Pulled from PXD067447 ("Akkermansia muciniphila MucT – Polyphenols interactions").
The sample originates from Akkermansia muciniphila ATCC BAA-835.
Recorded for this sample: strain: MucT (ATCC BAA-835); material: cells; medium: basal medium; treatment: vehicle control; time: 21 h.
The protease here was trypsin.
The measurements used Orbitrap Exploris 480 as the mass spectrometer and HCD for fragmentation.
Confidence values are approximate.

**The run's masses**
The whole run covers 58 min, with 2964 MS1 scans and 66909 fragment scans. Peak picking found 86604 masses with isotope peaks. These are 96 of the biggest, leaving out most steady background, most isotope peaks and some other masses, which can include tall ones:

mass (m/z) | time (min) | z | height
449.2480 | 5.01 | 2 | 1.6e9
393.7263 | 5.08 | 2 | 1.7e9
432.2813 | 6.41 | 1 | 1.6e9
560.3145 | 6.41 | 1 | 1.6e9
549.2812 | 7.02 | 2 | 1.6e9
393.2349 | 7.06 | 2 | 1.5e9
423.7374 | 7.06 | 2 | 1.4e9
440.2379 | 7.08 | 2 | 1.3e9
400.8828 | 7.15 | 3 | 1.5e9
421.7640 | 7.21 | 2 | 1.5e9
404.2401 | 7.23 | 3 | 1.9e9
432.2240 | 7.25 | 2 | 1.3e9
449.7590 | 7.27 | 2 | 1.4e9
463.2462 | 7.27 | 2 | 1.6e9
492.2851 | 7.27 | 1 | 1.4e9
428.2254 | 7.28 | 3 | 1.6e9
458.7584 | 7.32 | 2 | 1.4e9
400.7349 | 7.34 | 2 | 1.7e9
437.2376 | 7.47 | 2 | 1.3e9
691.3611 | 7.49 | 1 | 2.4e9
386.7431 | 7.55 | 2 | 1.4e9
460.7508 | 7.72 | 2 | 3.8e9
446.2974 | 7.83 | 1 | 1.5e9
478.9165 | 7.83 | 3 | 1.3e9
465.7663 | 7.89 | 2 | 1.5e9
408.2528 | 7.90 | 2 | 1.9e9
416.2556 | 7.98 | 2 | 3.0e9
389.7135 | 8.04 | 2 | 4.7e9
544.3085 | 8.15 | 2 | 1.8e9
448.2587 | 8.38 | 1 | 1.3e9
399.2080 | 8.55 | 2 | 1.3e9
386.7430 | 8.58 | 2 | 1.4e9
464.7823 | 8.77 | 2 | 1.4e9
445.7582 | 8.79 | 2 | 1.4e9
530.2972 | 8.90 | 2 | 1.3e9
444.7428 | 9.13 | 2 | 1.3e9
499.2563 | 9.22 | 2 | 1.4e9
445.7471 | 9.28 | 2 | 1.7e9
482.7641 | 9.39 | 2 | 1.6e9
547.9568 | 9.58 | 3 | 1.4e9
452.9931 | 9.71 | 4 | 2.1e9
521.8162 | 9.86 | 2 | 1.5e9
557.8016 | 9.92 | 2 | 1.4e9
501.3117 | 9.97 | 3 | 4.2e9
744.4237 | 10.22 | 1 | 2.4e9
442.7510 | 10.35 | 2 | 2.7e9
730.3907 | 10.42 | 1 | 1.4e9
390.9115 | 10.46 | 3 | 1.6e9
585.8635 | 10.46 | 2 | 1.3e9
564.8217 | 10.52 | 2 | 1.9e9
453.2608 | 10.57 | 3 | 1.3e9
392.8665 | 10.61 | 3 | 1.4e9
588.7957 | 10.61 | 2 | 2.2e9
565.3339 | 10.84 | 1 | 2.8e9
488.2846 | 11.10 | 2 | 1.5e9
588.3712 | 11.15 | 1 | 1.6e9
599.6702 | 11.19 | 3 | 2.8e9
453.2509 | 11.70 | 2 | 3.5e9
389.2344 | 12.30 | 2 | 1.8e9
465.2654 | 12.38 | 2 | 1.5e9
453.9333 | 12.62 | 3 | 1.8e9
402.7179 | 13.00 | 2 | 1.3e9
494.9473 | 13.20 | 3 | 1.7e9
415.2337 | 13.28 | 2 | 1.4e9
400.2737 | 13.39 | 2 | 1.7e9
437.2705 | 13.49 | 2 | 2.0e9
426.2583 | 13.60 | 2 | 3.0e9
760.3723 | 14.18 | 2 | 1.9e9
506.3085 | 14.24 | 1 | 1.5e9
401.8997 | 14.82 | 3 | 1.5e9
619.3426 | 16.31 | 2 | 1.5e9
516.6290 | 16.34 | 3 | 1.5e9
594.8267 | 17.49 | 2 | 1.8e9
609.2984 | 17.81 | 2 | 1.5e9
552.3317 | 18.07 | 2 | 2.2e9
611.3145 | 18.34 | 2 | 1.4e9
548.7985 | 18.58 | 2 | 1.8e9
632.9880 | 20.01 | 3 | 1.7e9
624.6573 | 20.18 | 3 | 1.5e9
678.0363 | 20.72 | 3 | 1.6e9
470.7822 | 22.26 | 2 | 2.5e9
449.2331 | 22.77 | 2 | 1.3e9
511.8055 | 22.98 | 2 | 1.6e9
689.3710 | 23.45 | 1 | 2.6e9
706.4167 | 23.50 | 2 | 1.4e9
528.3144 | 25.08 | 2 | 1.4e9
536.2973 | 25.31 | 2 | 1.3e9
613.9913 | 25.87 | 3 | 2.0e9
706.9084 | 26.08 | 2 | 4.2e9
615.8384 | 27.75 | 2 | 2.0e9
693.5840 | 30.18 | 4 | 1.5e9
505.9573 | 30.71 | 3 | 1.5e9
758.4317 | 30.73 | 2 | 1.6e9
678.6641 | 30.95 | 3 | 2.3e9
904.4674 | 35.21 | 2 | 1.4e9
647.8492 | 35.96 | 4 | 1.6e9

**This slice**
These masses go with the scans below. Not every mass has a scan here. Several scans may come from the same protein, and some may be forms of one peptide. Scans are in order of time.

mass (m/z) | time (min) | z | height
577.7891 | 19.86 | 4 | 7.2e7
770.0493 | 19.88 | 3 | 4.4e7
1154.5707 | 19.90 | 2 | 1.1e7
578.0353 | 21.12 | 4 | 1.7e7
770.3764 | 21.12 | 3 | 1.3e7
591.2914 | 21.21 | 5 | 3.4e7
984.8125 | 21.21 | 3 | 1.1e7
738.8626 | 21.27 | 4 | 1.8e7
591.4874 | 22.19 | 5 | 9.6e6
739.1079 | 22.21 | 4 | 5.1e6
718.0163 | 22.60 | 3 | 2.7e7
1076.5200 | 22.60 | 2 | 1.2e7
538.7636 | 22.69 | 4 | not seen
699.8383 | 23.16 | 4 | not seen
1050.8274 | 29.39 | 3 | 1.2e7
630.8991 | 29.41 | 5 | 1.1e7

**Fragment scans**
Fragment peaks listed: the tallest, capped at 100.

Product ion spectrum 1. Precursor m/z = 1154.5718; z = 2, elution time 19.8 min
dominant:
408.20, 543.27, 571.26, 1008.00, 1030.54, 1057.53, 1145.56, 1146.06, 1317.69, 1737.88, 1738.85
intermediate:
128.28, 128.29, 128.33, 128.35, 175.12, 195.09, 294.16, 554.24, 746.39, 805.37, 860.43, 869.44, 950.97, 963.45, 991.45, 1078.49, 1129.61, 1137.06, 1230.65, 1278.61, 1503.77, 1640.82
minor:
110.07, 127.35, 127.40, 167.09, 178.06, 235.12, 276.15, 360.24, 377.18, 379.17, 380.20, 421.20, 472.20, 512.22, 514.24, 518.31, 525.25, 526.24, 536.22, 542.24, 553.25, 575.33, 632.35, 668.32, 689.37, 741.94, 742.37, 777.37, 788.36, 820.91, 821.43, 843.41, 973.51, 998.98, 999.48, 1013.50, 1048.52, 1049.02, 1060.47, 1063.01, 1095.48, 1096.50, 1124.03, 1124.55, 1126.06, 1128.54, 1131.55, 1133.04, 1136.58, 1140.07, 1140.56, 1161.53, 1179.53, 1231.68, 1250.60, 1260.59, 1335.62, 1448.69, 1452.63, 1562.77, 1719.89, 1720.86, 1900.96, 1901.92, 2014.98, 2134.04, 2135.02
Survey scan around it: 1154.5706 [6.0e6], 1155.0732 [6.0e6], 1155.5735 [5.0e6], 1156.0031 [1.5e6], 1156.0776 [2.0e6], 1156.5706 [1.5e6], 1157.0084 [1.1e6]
Candidate: GHVNYPHWSTVGLNGGGGGTGKR
Confidence: firm, 99%
Could also be: n/a
Protein: alpha-L-fucosidase (Amuc_0392, B2UNB9)
Peak identities:
imm. H: 110.07
a(2): 167.09
y(1): 175.12
b(2): 195.09
internal-PH: 235.12
b(3)-H2O: 276.15
b(3): 294.16
y(3): 360.24
internal-VNY: 377.18
a(4): 380.20
b(4): 408.20
internal-PHW: 421.20
internal-NYPH: 512.22
internal-HVNY: 514.24
y(5): 518.31
a(5): 543.27
b(5)-H2O: 553.25
b(5)-NH3: 554.24
b(5): 571.26
y(6): 575.33
y(7): 632.35
b(6): 668.32
y(8): 689.37
y(9): 746.39
b(7): 805.37
y(17)++: 820.91
y(10)-NH3: 843.41
y(10): 860.43
y(18)++: 869.44
y(19)++: 950.97
a(8): 963.45
y(11): 973.51
b(8): 991.45
y(20)-H2O++: 998.98
y(20)-NH3++: 999.48
y(20)++: 1008.00
y(12)-NH3: 1013.50
y(12): 1030.54
y(21)-H2O++: 1048.52
y(21)-NH3++: 1049.02
y(21)++: 1057.53
b(9)-H2O: 1060.47
b(9): 1078.49
y(22)++: 1126.06
y(13): 1129.61
parent-H2O++: 1145.56
parent-NH3++: 1146.06
b(10)-H2O: 1161.53
b(10): 1179.53
y(14): 1230.65
b(11)-H2O: 1260.59
b(11): 1278.61
y(15): 1317.69
b(12): 1335.62
b(13): 1448.69
y(16): 1503.77
b(14): 1562.77
y(17): 1640.82
y(18)-H2O: 1719.89
y(18)-NH3: 1720.86
y(18): 1737.88
y(19): 1900.96
y(20): 2014.98
b(22): 2134.04

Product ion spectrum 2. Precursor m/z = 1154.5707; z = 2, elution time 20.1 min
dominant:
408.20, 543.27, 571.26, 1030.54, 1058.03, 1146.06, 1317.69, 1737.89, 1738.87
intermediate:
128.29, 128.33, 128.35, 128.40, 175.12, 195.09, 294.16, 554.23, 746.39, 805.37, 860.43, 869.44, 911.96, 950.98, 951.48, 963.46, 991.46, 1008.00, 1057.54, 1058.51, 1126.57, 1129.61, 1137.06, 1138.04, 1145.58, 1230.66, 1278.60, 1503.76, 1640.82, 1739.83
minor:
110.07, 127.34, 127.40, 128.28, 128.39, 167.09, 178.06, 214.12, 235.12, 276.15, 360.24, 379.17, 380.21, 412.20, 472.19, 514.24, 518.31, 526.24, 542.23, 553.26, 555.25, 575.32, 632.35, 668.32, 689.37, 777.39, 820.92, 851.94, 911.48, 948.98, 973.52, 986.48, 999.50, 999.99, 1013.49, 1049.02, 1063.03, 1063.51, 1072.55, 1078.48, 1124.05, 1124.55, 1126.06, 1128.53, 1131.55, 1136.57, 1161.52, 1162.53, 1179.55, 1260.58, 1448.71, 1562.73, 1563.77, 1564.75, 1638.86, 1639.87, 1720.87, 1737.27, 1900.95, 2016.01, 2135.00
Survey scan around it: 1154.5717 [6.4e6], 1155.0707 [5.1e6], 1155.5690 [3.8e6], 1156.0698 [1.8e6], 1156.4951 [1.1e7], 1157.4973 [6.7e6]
Same precursor as scan 1 and at about the same time. Recurring here: that scan's y(17)++, y(18), y(18)++, y(19), y(19)++, y(20)++, y(21)++ and y(22)++.
Candidate: GHVNYPHWSTVGLNGGGGGTGKR
Confidence: firm, 99%
Could also be: n/a
Protein: alpha-L-fucosidase (Amuc_0392, B2UNB9)
Peak identities:
imm. H: 110.07
a(2): 167.09
y(1): 175.12
b(2): 195.09
internal-VN: 214.12
internal-PH: 235.12
b(3)-H2O: 276.15
b(3): 294.16
y(3): 360.24
a(4): 380.21
b(4): 408.20
internal-HVNY: 514.24
y(5): 518.31
a(5): 543.27
b(5)-H2O: 553.26
b(5)-NH3: 554.23
b(5): 571.26
y(6): 575.32
y(7): 632.35
b(6): 668.32
y(8): 689.37
y(9): 746.39
b(7): 805.37
y(17)++: 820.92
y(10): 860.43
y(18)++: 869.44
y(19)++: 950.98
y(19)++ iso1: 951.48
a(8): 963.46
y(11): 973.52
b(8): 991.46
y(20)++: 1008.00
y(12): 1030.54
y(21)-NH3++: 1049.02
y(21)++: 1057.54
y(21)++ iso1: 1058.03
b(22)-H2O++: 1058.51
b(9): 1078.48
y(22)++: 1126.06
y(22)++ iso1: 1126.57
y(13): 1129.61
parent-NH3++: 1146.06
b(10)-H2O: 1161.52
b(10)-H2O iso1: 1162.53
y(14): 1230.66
b(11)-H2O: 1260.58
b(11): 1278.60
y(15): 1317.69
b(13): 1448.71
y(16): 1503.76
y(17): 1640.82
y(18): 1737.89
y(19): 1900.95

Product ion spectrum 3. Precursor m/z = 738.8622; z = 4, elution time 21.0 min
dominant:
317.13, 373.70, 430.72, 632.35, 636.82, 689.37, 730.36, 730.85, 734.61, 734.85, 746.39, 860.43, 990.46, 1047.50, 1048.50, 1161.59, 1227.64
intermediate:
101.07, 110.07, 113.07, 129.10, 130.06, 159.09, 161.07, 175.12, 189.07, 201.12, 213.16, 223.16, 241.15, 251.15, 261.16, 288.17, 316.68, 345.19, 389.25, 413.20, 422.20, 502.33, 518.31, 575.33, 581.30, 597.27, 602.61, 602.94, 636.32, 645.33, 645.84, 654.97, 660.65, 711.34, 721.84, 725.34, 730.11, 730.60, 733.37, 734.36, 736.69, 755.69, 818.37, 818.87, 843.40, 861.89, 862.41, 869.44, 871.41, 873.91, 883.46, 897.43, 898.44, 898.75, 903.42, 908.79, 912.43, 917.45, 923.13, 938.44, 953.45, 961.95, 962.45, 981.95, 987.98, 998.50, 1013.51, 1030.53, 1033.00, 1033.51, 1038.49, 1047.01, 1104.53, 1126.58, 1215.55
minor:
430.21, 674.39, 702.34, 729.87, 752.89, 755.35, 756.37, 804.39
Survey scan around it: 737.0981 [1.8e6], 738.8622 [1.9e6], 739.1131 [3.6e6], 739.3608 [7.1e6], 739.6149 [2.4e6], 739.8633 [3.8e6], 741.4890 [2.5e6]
Relative to scan 1, the neutral mass is about 644.29 Da heavier. Recurring here: that scan's y(5), y(6), y(7), y(8), y(9), y(10), y(12) and y(18)++. Moved by the same mass: that scan's b(3) to 938.44 (b(9) here), b(5) to 1215.55 (b(11) here).
Candidate: WGGSEKGHVNYPHWSTVGLNGGGGGTGKR
Confidence: firm, 99%
Could also be: n/a
Protein: alpha-L-fucosidase (Amuc_0392, B2UNB9)
Peak identities:
imm. H: 110.07
imm. W: 159.09
y(1): 175.12
internal-TV: 201.12
y(6)++: 288.17
y(7)++: 316.68
y(8)++: 345.19
y(9)++: 373.70
y(10)-NH3++: 422.20
y(10)++: 430.72
y(5): 518.31
y(6): 575.33
y(7): 632.35
b(18)+++: 660.65
y(8): 689.37
b(13)++: 725.34
parent-H2O++++: 734.36
parent-NH3++++: 734.61
parent-NH3++++ iso1: 734.85
y(9): 746.39
b(21)+++: 755.35
b(21)+++ iso1: 755.69
b(14)++: 818.37
y(10)-NH3: 843.40
y(10): 860.43
b(15)++: 861.89
y(18)++: 869.44
b(16)-H2O++: 903.42
b(16)++: 912.43
b(9): 938.44
b(17)-NH3++: 953.45
b(17)++: 961.95
b(17)++ iso1: 962.45
b(18)-NH3++: 981.95
b(18)++: 990.46
y(12)-NH3: 1013.51
y(12): 1030.53
b(19)-NH3++: 1038.49
b(19)++: 1047.01
b(11): 1215.55

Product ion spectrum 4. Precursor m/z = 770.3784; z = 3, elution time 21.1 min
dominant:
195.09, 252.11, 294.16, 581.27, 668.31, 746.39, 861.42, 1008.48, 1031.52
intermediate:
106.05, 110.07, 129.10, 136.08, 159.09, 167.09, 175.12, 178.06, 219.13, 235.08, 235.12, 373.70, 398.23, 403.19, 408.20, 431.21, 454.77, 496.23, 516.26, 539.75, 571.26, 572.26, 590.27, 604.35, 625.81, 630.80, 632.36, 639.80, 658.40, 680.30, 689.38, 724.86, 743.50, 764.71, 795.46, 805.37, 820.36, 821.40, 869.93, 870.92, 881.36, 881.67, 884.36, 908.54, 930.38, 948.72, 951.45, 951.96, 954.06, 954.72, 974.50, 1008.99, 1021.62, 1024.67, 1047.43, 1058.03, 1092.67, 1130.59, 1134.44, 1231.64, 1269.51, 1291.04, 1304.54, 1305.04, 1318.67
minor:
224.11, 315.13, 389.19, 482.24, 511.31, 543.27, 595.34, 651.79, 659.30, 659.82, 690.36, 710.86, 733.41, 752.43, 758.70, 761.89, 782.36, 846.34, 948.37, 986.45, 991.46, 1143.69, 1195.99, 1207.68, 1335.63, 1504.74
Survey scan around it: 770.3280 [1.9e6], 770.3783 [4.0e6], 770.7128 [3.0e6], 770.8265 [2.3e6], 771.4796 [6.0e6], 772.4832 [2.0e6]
Compared with scan 1, this peptide measures about 0.98 Da heavier. The peaks in common include that scan's b(5), b(6), b(7), b(8), b(12), y(1), y(7) and y(9). Shifted by that mass: scan 1's y(10) to 861.42, y(11) to 974.50, y(12) to 1031.52, y(13) to 1130.59, y(14) to 1231.64.
Candidate: GHVNYPHWSTVGLN[Deamidated]GGGGGTGKR
Confidence: firm, 99%
Could also be: n/a
Protein: alpha-L-fucosidase (Amuc_0392, B2UNB9)
Peak identities:
imm. H: 110.07
imm. Y: 136.08
imm. W: 159.09
a(2): 167.09
y(1): 175.12
b(2): 195.09
internal-PH: 235.12
b(3): 294.16
y(9)++: 373.70
b(7)++: 403.19
b(4): 408.20
y(10)++: 431.21
b(8)++: 496.23
y(12)++: 516.26
b(9)++: 539.75
a(5): 543.27
b(5): 571.26
b(10)-H2O++: 581.27
b(10)++: 590.27
b(11)-H2O++: 630.80
y(7): 632.36
b(11)++: 639.80
b(12)-H2O++: 659.30
b(6): 668.31
b(13)++: 724.86
y(9): 746.39
parent-NH3+++: 764.71
b(14)++: 782.36
b(7): 805.37
y(17)++: 821.40
y(10): 861.42
y(18)++: 869.93
y(11): 974.50
b(8): 991.46
y(20)++: 1008.48
y(12): 1031.52
y(21)++: 1058.03
y(13): 1130.59
y(14): 1231.64
y(15): 1318.67
b(12): 1335.63
y(16): 1504.74

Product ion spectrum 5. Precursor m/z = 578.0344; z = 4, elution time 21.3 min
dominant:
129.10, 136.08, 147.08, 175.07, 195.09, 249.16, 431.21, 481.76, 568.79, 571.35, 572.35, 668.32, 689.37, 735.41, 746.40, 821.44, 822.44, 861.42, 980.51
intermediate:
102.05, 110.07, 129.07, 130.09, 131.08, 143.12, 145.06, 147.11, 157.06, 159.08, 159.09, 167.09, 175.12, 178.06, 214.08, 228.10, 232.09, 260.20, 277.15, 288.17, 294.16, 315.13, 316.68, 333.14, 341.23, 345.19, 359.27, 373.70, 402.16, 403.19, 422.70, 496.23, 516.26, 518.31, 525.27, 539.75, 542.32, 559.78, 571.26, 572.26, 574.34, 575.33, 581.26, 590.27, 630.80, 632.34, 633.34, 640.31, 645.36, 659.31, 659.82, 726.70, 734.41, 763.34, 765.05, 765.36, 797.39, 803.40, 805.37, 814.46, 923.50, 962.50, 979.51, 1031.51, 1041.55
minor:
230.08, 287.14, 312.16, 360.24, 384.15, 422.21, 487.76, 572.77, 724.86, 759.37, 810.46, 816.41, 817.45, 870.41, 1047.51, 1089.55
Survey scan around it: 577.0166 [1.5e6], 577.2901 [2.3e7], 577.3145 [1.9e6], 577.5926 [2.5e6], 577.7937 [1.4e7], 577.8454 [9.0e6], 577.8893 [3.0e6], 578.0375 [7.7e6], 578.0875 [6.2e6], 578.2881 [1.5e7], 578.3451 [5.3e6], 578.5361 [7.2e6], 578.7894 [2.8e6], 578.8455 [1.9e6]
The same neutral mass as scan 4, at another charge and at about the same time. The peaks in common include that scan's y(1), y(7), y(9), y(9)++, y(10), y(10)++, y(12) and y(12)++.
Candidate: GHVNYPHWSTVGLN[Deamidated]GGGGGTGKR
Confidence: firm, 99%
Could also be: n/a
Protein: alpha-L-fucosidase (Amuc_0392, B2UNB9)
Peak identities:
imm. H: 110.07
imm. Y: 136.08
imm. W: 159.09
a(2): 167.09
y(1): 175.12
b(2): 195.09
internal-N[Deamidated]GG: 230.08
y(6)++: 288.17
b(3): 294.16
y(7)++: 316.68
y(8)++: 345.19
y(3): 360.24
y(9)++: 373.70
b(7)++: 403.19
y(10)-H2O++: 422.21
y(10)-NH3++: 422.70
y(10)++: 431.21
y(11)++: 487.76
b(8)++: 496.23
y(12)++: 516.26
y(5): 518.31
b(9)++: 539.75
b(5): 571.26
y(6): 575.33
b(10)-H2O++: 581.26
b(10)++: 590.27
b(11)-H2O++: 630.80
y(7): 632.34
b(12)-H2O++: 659.31
b(6): 668.32
y(8): 689.37
b(13)++: 724.86
y(9): 746.40
b(7): 805.37
y(10): 861.42
y(12): 1031.51

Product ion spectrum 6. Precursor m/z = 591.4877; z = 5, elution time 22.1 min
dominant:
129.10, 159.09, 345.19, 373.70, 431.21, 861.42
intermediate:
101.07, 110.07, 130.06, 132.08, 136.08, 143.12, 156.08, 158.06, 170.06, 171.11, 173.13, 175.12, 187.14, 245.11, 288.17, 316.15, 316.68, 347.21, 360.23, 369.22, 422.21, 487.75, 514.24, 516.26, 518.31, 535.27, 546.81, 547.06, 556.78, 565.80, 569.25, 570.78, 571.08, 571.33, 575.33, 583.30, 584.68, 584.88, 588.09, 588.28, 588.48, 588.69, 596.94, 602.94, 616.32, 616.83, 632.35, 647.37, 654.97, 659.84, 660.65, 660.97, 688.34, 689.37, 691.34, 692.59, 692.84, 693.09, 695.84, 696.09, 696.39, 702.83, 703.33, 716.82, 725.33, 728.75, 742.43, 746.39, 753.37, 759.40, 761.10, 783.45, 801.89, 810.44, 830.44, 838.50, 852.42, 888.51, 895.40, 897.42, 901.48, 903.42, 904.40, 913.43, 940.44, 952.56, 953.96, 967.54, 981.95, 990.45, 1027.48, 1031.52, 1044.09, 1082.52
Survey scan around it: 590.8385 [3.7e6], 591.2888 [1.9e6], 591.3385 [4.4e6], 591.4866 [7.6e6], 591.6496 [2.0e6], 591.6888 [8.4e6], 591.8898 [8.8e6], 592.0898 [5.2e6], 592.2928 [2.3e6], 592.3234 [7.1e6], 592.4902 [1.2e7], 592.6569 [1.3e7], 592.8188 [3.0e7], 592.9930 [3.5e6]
Against scan 3, this peptide measures about 0.98 Da heavier. Recurring here: scan 3's y(1), y(6)++, y(7), y(7)++, y(8), y(8)++, y(9) and y(9)++. Moved by the same mass, divided by the ion's charge: scan 3's y(10) to 861.42, y(10)++ to 431.21, y(12) to 1031.52.
Candidate: WGGSEKGHVNYPHWSTVGLN[Deamidated]GGGGGTGKR
Confidence: firm, 99%
Could also be: n/a
Protein: alpha-L-fucosidase (Amuc_0392, B2UNB9)
Peak identities:
imm. H: 110.07
imm. Y: 136.08
internal-GL-CO: 143.12
imm. W: 159.09
internal-GL: 171.11
y(1): 175.12
y(6)++: 288.17
y(7)++: 316.68
y(8)++: 345.19
y(3): 360.23
y(9)++: 373.70
y(10)-H2O++: 422.21
y(10)++: 431.21
y(11)++: 487.75
internal-HVNY: 514.24
y(12)++: 516.26
y(13)++: 565.80
parent-NH3^5: 588.09
parent-NH3^5 iso1: 588.28
parent-NH3^5 iso2: 588.48
parent-NH3^5 iso3: 588.69
y(14)++: 616.32
y(7): 632.35
y(15)++: 659.84
b(18)+++: 660.65
y(8): 689.37
b(13)-NH3++: 716.82
b(13)++: 725.33
y(9): 746.39
y(10): 861.42
b(16)-H2O++: 903.42
b(18)-NH3++: 981.95
b(18)++: 990.45
y(12): 1031.52

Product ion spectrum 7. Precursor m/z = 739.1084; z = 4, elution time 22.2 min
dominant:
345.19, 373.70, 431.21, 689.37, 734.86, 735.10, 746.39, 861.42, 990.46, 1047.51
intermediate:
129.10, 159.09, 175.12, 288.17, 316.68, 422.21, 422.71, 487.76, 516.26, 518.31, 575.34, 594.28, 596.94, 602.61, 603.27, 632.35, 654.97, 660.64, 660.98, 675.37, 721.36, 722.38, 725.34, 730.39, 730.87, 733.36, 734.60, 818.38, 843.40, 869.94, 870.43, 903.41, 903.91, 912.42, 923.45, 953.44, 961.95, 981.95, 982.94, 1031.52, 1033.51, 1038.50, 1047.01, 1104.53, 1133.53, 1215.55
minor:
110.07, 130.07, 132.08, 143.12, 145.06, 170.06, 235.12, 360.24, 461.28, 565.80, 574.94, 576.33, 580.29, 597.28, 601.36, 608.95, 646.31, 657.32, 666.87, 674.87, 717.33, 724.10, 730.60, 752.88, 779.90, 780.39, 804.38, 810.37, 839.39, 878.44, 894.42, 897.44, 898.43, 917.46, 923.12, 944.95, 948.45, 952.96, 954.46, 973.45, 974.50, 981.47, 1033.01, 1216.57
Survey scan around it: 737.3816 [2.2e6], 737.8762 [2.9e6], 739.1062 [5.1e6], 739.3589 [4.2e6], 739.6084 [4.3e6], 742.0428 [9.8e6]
The same neutral mass as scan 6, at another charge and at about the same time. Recurring here: that scan's y(9), y(9)++, y(10), y(10)++, y(11)++, y(12), y(12)++ and y(13)++.
Candidate: WGGSEKGHVNYPHWSTVGLN[Deamidated]GGGGGTGKR
Confidence: firm, 99%
Could also be: n/a
Protein: alpha-L-fucosidase (Amuc_0392, B2UNB9)
Peak identities:
imm. H: 110.07
internal-GS: 145.06
imm. W: 159.09
y(1): 175.12
internal-PH: 235.12
y(6)++: 288.17
y(7)++: 316.68
y(8)++: 345.19
y(3): 360.24
y(9)++: 373.70
y(10)-H2O++: 422.21
y(10)-NH3++: 422.71
y(10)++: 431.21
y(4): 461.28
y(11)++: 487.76
y(12)++: 516.26
y(5): 518.31
y(13)++: 565.80
b(15)+++: 574.94
y(18)+++: 580.29
y(7): 632.35
b(18)+++: 660.64
b(18)+++ iso1: 660.98
y(8): 689.37
b(13)++: 725.34
parent-H2O++++: 734.60
parent-NH3++++: 734.86
parent-NH3++++ iso1: 735.10
y(9): 746.39
y(16)++: 752.88
b(14)++: 818.38
y(10)-H2O: 843.40
y(10): 861.42
y(18)++: 869.94
b(16)-H2O++: 903.41
b(16)-NH3++: 903.91
b(16)++: 912.42
y(28)+++: 923.12
y(28)+++ iso1: 923.45
b(17)-NH3++: 953.44
b(17)++: 961.95
y(11): 974.50
b(18)-H2O++: 981.47
b(18)-NH3++: 981.95
b(18)++: 990.46
y(12): 1031.52
b(19)-NH3++: 1038.50
b(19)++: 1047.01
b(19)++ iso1: 1047.51
b(20)++: 1104.53
b(11): 1215.55

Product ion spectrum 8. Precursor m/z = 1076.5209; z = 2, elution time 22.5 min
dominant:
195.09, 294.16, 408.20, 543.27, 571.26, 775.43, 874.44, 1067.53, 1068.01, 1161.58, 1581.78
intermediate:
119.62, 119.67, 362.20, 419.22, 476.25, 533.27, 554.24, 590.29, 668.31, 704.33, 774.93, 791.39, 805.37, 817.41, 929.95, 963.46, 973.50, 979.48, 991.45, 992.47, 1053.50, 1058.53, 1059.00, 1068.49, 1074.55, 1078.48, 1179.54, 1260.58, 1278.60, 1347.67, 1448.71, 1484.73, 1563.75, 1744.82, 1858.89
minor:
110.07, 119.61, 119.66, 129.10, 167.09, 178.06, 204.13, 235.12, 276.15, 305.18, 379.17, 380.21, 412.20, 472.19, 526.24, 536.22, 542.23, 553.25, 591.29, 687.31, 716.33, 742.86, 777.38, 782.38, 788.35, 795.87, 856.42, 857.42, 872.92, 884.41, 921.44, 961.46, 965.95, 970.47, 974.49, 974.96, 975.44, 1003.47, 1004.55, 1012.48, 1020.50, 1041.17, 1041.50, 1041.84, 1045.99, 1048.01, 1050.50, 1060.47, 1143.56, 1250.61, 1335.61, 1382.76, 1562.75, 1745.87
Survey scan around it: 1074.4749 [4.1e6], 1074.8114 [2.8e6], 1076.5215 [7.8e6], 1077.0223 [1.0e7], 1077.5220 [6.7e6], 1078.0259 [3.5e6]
Compared with scan 2, this peptide measures about 156.10 Da lighter. Shared peaks include that scan's b(4), b(5), b(6), b(7), b(8), b(9), b(11) and b(13). Moved by the same mass: scan 2's y(3) to 204.13 (y(2) here), y(5) to 362.20 (y(4) here), y(6) to 419.22 (y(5) here), y(7) to 476.25 (y(6) here), y(8) to 533.27 (y(7) here).
Candidate: GHVNYPHWSTVGLNGGGGGTGK
Confidence: firm, 99%
Could also be: n/a
Protein: alpha-L-fucosidase (Amuc_0392, B2UNB9)
Peak identities:
imm. H: 110.07
y(1)-H2O: 129.10
a(2): 167.09
b(2): 195.09
y(2): 204.13
internal-PH: 235.12
b(3)-H2O: 276.15
b(3): 294.16
y(3): 305.18
y(4): 362.20
a(4): 380.21
b(4): 408.20
y(5): 419.22
y(6): 476.25
y(7): 533.27
a(5): 543.27
b(5)-H2O: 553.25
b(5)-NH3: 554.24
b(5): 571.26
y(8): 590.29
b(6): 668.31
y(9)-NH3: 687.31
y(9): 704.33
y(16)++: 742.86
a(7): 777.38
y(17)-H2O++: 782.38
b(7)-NH3: 788.35
y(17)++: 791.39
b(7): 805.37
y(10): 817.41
y(11)-H2O: 856.42
y(11)-NH3: 857.42
y(18)++: 872.92
y(11): 874.44
y(19)++: 929.95
a(8): 963.46
b(20)-H2O++: 965.95
y(20)-H2O++: 970.47
y(12): 973.50
b(20)++: 974.96
y(20)++: 979.48
b(8): 991.45
b(21)++: 1003.47
y(21)++: 1048.01
b(9)-H2O: 1060.47
parent-NH3++: 1068.01
y(13): 1074.55
b(9): 1078.48
y(14): 1161.58
b(10): 1179.54
a(11): 1250.61
b(11)-H2O: 1260.58
b(11): 1278.60
b(12): 1335.61
y(15): 1347.67
b(13): 1448.71
y(16): 1484.73
b(14): 1562.75
y(17)-H2O: 1563.75
y(17): 1581.78
y(18): 1744.82
y(19): 1858.89

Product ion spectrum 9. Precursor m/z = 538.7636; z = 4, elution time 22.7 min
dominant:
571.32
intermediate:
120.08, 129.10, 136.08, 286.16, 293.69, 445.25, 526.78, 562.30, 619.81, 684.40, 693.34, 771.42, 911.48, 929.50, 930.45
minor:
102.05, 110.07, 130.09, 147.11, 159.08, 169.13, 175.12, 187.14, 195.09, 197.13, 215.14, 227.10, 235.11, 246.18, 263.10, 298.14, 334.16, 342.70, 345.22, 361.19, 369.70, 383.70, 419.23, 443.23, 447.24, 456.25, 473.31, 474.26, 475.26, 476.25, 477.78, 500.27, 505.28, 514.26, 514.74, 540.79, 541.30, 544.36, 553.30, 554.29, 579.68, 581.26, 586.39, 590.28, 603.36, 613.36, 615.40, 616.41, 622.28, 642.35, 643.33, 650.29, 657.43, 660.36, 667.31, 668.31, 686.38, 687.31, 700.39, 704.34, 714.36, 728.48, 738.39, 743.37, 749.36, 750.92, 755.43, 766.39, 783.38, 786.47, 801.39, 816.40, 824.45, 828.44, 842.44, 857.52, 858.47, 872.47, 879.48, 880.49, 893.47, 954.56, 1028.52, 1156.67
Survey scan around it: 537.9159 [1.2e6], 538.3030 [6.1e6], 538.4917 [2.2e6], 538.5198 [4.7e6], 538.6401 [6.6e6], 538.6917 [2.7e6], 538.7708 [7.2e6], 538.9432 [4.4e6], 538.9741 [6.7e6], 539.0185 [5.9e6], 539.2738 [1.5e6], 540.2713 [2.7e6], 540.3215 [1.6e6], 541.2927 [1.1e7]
Same neutral mass as scan 8, at another charge and at about the same time. Shared peaks include that scan's b(2), b(6), y(5), y(6), y(8) and y(9).
Candidate: GHVNYPHWSTVGLNGGGGGTGK
Confidence: good, 90%
Could also be: n/a
Protein: alpha-L-fucosidase (Amuc_0392, B2UNB9)
Peak identities:
imm. H: 110.07
y(1)-H2O: 129.10
y(1)-NH3: 130.09
imm. Y: 136.08
y(1): 147.11
b(2): 195.09
y(5): 419.23
y(6): 476.25
b(10)-H2O++: 581.26
y(8): 590.28
b(6): 668.31
y(9)-NH3: 687.31
y(9): 704.34
b(15)-H2O++: 801.39
Likely co-fragmented peptide: IKEEIAASSLPEAVR, charge 3, m/z 538.30; its peaks: y(1) 175.12, y(4) 474.26, b(4) 500.27, y(5) 571.32, b(5) 613.36, b(6) 684.40, b(7) 755.43, y(8) 858.47, b(9) 929.50

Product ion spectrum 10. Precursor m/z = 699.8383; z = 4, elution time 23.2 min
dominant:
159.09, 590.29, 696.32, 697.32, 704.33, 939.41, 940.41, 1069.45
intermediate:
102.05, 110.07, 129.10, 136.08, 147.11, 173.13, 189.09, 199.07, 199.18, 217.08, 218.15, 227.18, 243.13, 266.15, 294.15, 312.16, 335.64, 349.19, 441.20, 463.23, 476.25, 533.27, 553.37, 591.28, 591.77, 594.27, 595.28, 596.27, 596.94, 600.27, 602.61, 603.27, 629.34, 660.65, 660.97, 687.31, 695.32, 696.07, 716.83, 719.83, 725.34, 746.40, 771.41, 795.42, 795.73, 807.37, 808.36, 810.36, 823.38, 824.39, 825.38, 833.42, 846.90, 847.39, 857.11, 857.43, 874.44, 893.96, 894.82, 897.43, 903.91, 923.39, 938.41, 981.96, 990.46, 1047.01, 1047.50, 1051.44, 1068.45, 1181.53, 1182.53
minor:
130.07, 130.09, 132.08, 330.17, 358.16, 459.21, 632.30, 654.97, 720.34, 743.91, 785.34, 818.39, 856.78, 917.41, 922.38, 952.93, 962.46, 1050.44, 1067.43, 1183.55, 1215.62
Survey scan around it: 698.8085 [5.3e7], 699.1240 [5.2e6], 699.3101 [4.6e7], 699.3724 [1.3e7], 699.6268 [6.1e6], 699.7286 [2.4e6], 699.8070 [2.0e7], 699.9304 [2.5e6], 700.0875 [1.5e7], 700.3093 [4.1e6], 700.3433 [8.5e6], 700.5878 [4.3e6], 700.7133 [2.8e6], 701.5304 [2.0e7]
Against scan 3, the neutral mass is about 156.10 Da lighter. The peaks in common include scan 3's b(13)++, b(18)++, b(18)+++ and b(19)++. Shifted by that mass: scan 3's y(7) to 476.25 (y(6) here), y(8) to 533.27 (y(7) here), y(9) to 590.29 (y(8) here), y(10) to 704.33 (y(9) here), y(12) to 874.44 (y(11) here).
Candidate: WGGSEKGHVNYPHWSTVGLNGGGGGTGK
Confidence: good, 90%
Could also be: n/a
Protein: alpha-L-fucosidase (Amuc_0392, B2UNB9)
Peak identities:
imm. E: 102.05
imm. H: 110.07
y(1)-H2O: 129.10
y(1)-NH3: 130.09
imm. Y: 136.08
y(1): 147.11
imm. W: 159.09
y(6): 476.25
y(7): 533.27
y(8): 590.29
b(18)+++: 660.65
y(9)-NH3: 687.31
y(9): 704.33
b(13)-NH3++: 716.83
b(13)++: 725.34
y(11): 874.44
b(16)-NH3++: 903.91
b(18)-NH3++: 981.96
b(18)++: 990.46
b(19)++: 1047.01
Likely co-fragmented peptide: ESLEDQTMNMAK, charge 2, m/z 698.81; its peaks: b(2) 217.08, y(2) 218.15, b(3) 330.17, y(3) 349.19, b(4) 459.21, y(4) 463.23, y(5) 594.27, y(6) 695.32, y(7) 823.38, y(8) 938.41

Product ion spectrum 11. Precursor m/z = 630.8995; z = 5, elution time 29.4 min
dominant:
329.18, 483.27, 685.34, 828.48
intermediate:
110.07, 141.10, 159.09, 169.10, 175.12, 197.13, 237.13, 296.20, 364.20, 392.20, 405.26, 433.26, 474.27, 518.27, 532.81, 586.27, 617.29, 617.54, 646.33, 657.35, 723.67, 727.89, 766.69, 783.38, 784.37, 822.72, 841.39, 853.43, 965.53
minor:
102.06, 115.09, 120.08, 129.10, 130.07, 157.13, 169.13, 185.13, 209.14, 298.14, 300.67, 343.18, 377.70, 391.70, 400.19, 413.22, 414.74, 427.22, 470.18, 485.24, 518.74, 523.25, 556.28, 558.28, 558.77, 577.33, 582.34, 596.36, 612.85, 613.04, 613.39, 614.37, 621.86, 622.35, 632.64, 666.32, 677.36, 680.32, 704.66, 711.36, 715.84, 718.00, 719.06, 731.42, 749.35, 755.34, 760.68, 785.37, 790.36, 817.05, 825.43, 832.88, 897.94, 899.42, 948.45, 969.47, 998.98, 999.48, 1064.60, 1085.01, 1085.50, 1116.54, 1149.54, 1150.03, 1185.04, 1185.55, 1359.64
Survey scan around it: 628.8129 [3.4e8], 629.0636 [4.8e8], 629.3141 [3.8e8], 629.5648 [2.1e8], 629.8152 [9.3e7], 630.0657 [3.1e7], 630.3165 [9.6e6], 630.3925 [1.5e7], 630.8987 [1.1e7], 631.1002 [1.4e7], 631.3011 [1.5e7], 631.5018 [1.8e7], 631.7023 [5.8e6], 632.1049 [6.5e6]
Candidate: GGERWVPAEGDTTINHAGWFWHQGQASR
Confidence: firm, 99%
Could also be: n/a
Protein: alpha-L-fucosidase (Amuc_0392, B2UNB9)
Peak identities:
imm. E: 102.06
imm. H: 110.07
imm. F: 120.08
imm. W: 159.09
y(1): 175.12
internal-PAE: 298.14
b(6)++: 343.18
b(7)++: 391.70
y(7)++: 392.20
b(4): 400.19
b(8)++: 427.22
y(8)++: 485.24
y(5): 518.27
y(13)+++: 523.25
a(5): 558.28
y(9)++: 558.77
b(5): 586.27
y(16)+++: 632.64
y(6): 646.33
a(6): 657.35
y(17)+++: 666.32
y(11)++: 680.32
b(6): 685.34
y(18)+++: 704.66
y(12)++: 715.84
y(19)+++: 723.67
y(20)+++: 766.69
y(7): 783.38
y(13)++: 784.37
y(21)+++: 790.36
y(22)+++: 822.72
a(8): 825.43
y(14)-NH3++: 832.88
y(14)++: 841.39
b(8): 853.43
y(15)++: 897.94
y(16)++: 948.45
y(8): 969.47
y(17)++: 998.98
y(17)++ iso1: 999.48
y(19)++: 1085.01
y(9): 1116.54
y(20)++: 1149.54
y(21)++: 1185.04
y(11): 1359.64

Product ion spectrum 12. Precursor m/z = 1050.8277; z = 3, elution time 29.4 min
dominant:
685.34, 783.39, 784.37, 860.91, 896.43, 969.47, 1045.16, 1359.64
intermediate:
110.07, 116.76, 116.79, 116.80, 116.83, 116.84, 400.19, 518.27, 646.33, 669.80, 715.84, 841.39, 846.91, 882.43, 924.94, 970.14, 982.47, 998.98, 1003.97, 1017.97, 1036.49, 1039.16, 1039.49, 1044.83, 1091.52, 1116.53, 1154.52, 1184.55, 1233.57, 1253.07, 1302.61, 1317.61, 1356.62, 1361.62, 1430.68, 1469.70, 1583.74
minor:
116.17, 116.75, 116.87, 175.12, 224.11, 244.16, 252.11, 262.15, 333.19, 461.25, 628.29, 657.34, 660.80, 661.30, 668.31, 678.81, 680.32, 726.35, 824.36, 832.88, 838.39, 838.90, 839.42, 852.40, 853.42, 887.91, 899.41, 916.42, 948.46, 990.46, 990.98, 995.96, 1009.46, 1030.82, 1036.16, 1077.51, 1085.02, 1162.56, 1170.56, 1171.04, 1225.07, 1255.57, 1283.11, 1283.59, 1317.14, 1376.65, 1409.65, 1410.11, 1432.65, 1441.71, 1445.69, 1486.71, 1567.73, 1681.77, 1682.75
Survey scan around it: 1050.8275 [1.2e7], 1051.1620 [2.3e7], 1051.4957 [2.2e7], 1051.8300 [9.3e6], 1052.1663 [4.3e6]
The same neutral mass as scan 11, in a different charge state and at about the same time. The peaks in common include that scan's y(11), y(11)++, y(12)++, y(13)++, y(14)++, y(16)++, y(17)++ and y(19)++.
Candidate: GGERWVPAEGDTTINHAGWFWHQGQASR
Confidence: firm, 99%
Could also be: n/a
Protein: alpha-L-fucosidase (Amuc_0392, B2UNB9)
Peak identities:
imm. H: 110.07
y(1): 175.12
internal-NH-CO: 224.11
internal-NH: 252.11
y(2): 262.15
y(3): 333.19
b(4): 400.19
y(4): 461.25
y(5): 518.27
b(12)++: 628.29
y(6): 646.33
a(6): 657.34
b(6)-NH3: 668.31
b(13)-H2O++: 669.80
b(13)++: 678.81
y(11)++: 680.32
b(6): 685.34
y(12)++: 715.84
b(14)-H2O++: 726.35
y(7): 783.39
y(13)++: 784.37
y(14)-NH3++: 832.88
y(14)++: 841.39
b(16)-NH3++: 852.40
b(16)++: 860.91
b(17)-NH3++: 887.91
b(17)++: 896.43
b(18)-NH3++: 916.42
b(18)++: 924.94
y(16)++: 948.46
y(8): 969.47
b(9): 982.47
y(17)-NH3++: 990.46
y(17)++: 998.98
b(19)-NH3++: 1009.46
b(19)++: 1017.97
b(10): 1039.49
parent-H2O+++: 1044.83
parent-NH3+++: 1045.16
y(19)++: 1085.02
b(20)++: 1091.52
y(9): 1116.53
b(11): 1154.52
b(21)++: 1184.55
y(22)-NH3++: 1225.07
y(22)++: 1233.57
b(22)++: 1253.07
b(12): 1255.57
y(23)++: 1283.11
y(10): 1302.61
b(13): 1356.62
y(11): 1359.64
b(25)++: 1409.65
y(12): 1430.68
a(14): 1441.71
y(25)-NH3++: 1445.69
b(14): 1469.70
y(13): 1567.73
b(15): 1583.74
y(14): 1681.77

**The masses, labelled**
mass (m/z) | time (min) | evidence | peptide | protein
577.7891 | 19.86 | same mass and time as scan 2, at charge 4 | GHVNYPHWSTVGLNGGGGGTGKR | alpha-L-fucosidase (B2UNB9)
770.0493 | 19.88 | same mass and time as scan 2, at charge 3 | GHVNYPHWSTVGLNGGGGGTGKR | alpha-L-fucosidase (B2UNB9)
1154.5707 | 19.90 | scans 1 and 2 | GHVNYPHWSTVGLNGGGGGTGKR | alpha-L-fucosidase (B2UNB9)
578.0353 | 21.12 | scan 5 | GHVNYPHWSTVGLN[Deamidated]GGGGGTGKR | alpha-L-fucosidase (B2UNB9)
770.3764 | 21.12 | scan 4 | GHVNYPHWSTVGLN[Deamidated]GGGGGTGKR | alpha-L-fucosidase (B2UNB9)
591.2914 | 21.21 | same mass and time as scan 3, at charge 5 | WGGSEKGHVNYPHWSTVGLNGGGGGTGKR | alpha-L-fucosidase (B2UNB9)
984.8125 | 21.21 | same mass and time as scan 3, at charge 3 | WGGSEKGHVNYPHWSTVGLNGGGGGTGKR | alpha-L-fucosidase (B2UNB9)
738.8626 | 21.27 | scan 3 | WGGSEKGHVNYPHWSTVGLNGGGGGTGKR | alpha-L-fucosidase (B2UNB9)
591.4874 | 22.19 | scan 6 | WGGSEKGHVNYPHWSTVGLN[Deamidated]GGGGGTGKR | alpha-L-fucosidase (B2UNB9)
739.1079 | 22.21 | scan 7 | WGGSEKGHVNYPHWSTVGLN[Deamidated]GGGGGTGKR | alpha-L-fucosidase (B2UNB9)
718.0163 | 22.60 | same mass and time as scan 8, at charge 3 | GHVNYPHWSTVGLNGGGGGTGK | alpha-L-fucosidase (B2UNB9)
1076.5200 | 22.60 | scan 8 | GHVNYPHWSTVGLNGGGGGTGK | alpha-L-fucosidase (B2UNB9)
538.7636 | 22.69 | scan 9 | GHVNYPHWSTVGLNGGGGGTGK | alpha-L-fucosidase (B2UNB9)
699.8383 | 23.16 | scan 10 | WGGSEKGHVNYPHWSTVGLNGGGGGTGK | alpha-L-fucosidase (B2UNB9)
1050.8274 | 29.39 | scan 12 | GGERWVPAEGDTTINHAGWFWHQGQASR | alpha-L-fucosidase (B2UNB9)
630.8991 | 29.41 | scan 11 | GGERWVPAEGDTTINHAGWFWHQGQASR | alpha-L-fucosidase (B2UNB9)

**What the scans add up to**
- Scans 1, 2, 3, 4, 5, 6, 7, 8, 9, 10, 11 and 12: 5 peptides of alpha-L-fucosidase (Amuc_0392, B2UNB9). These scans cover residues 256-312 of its 709 residues.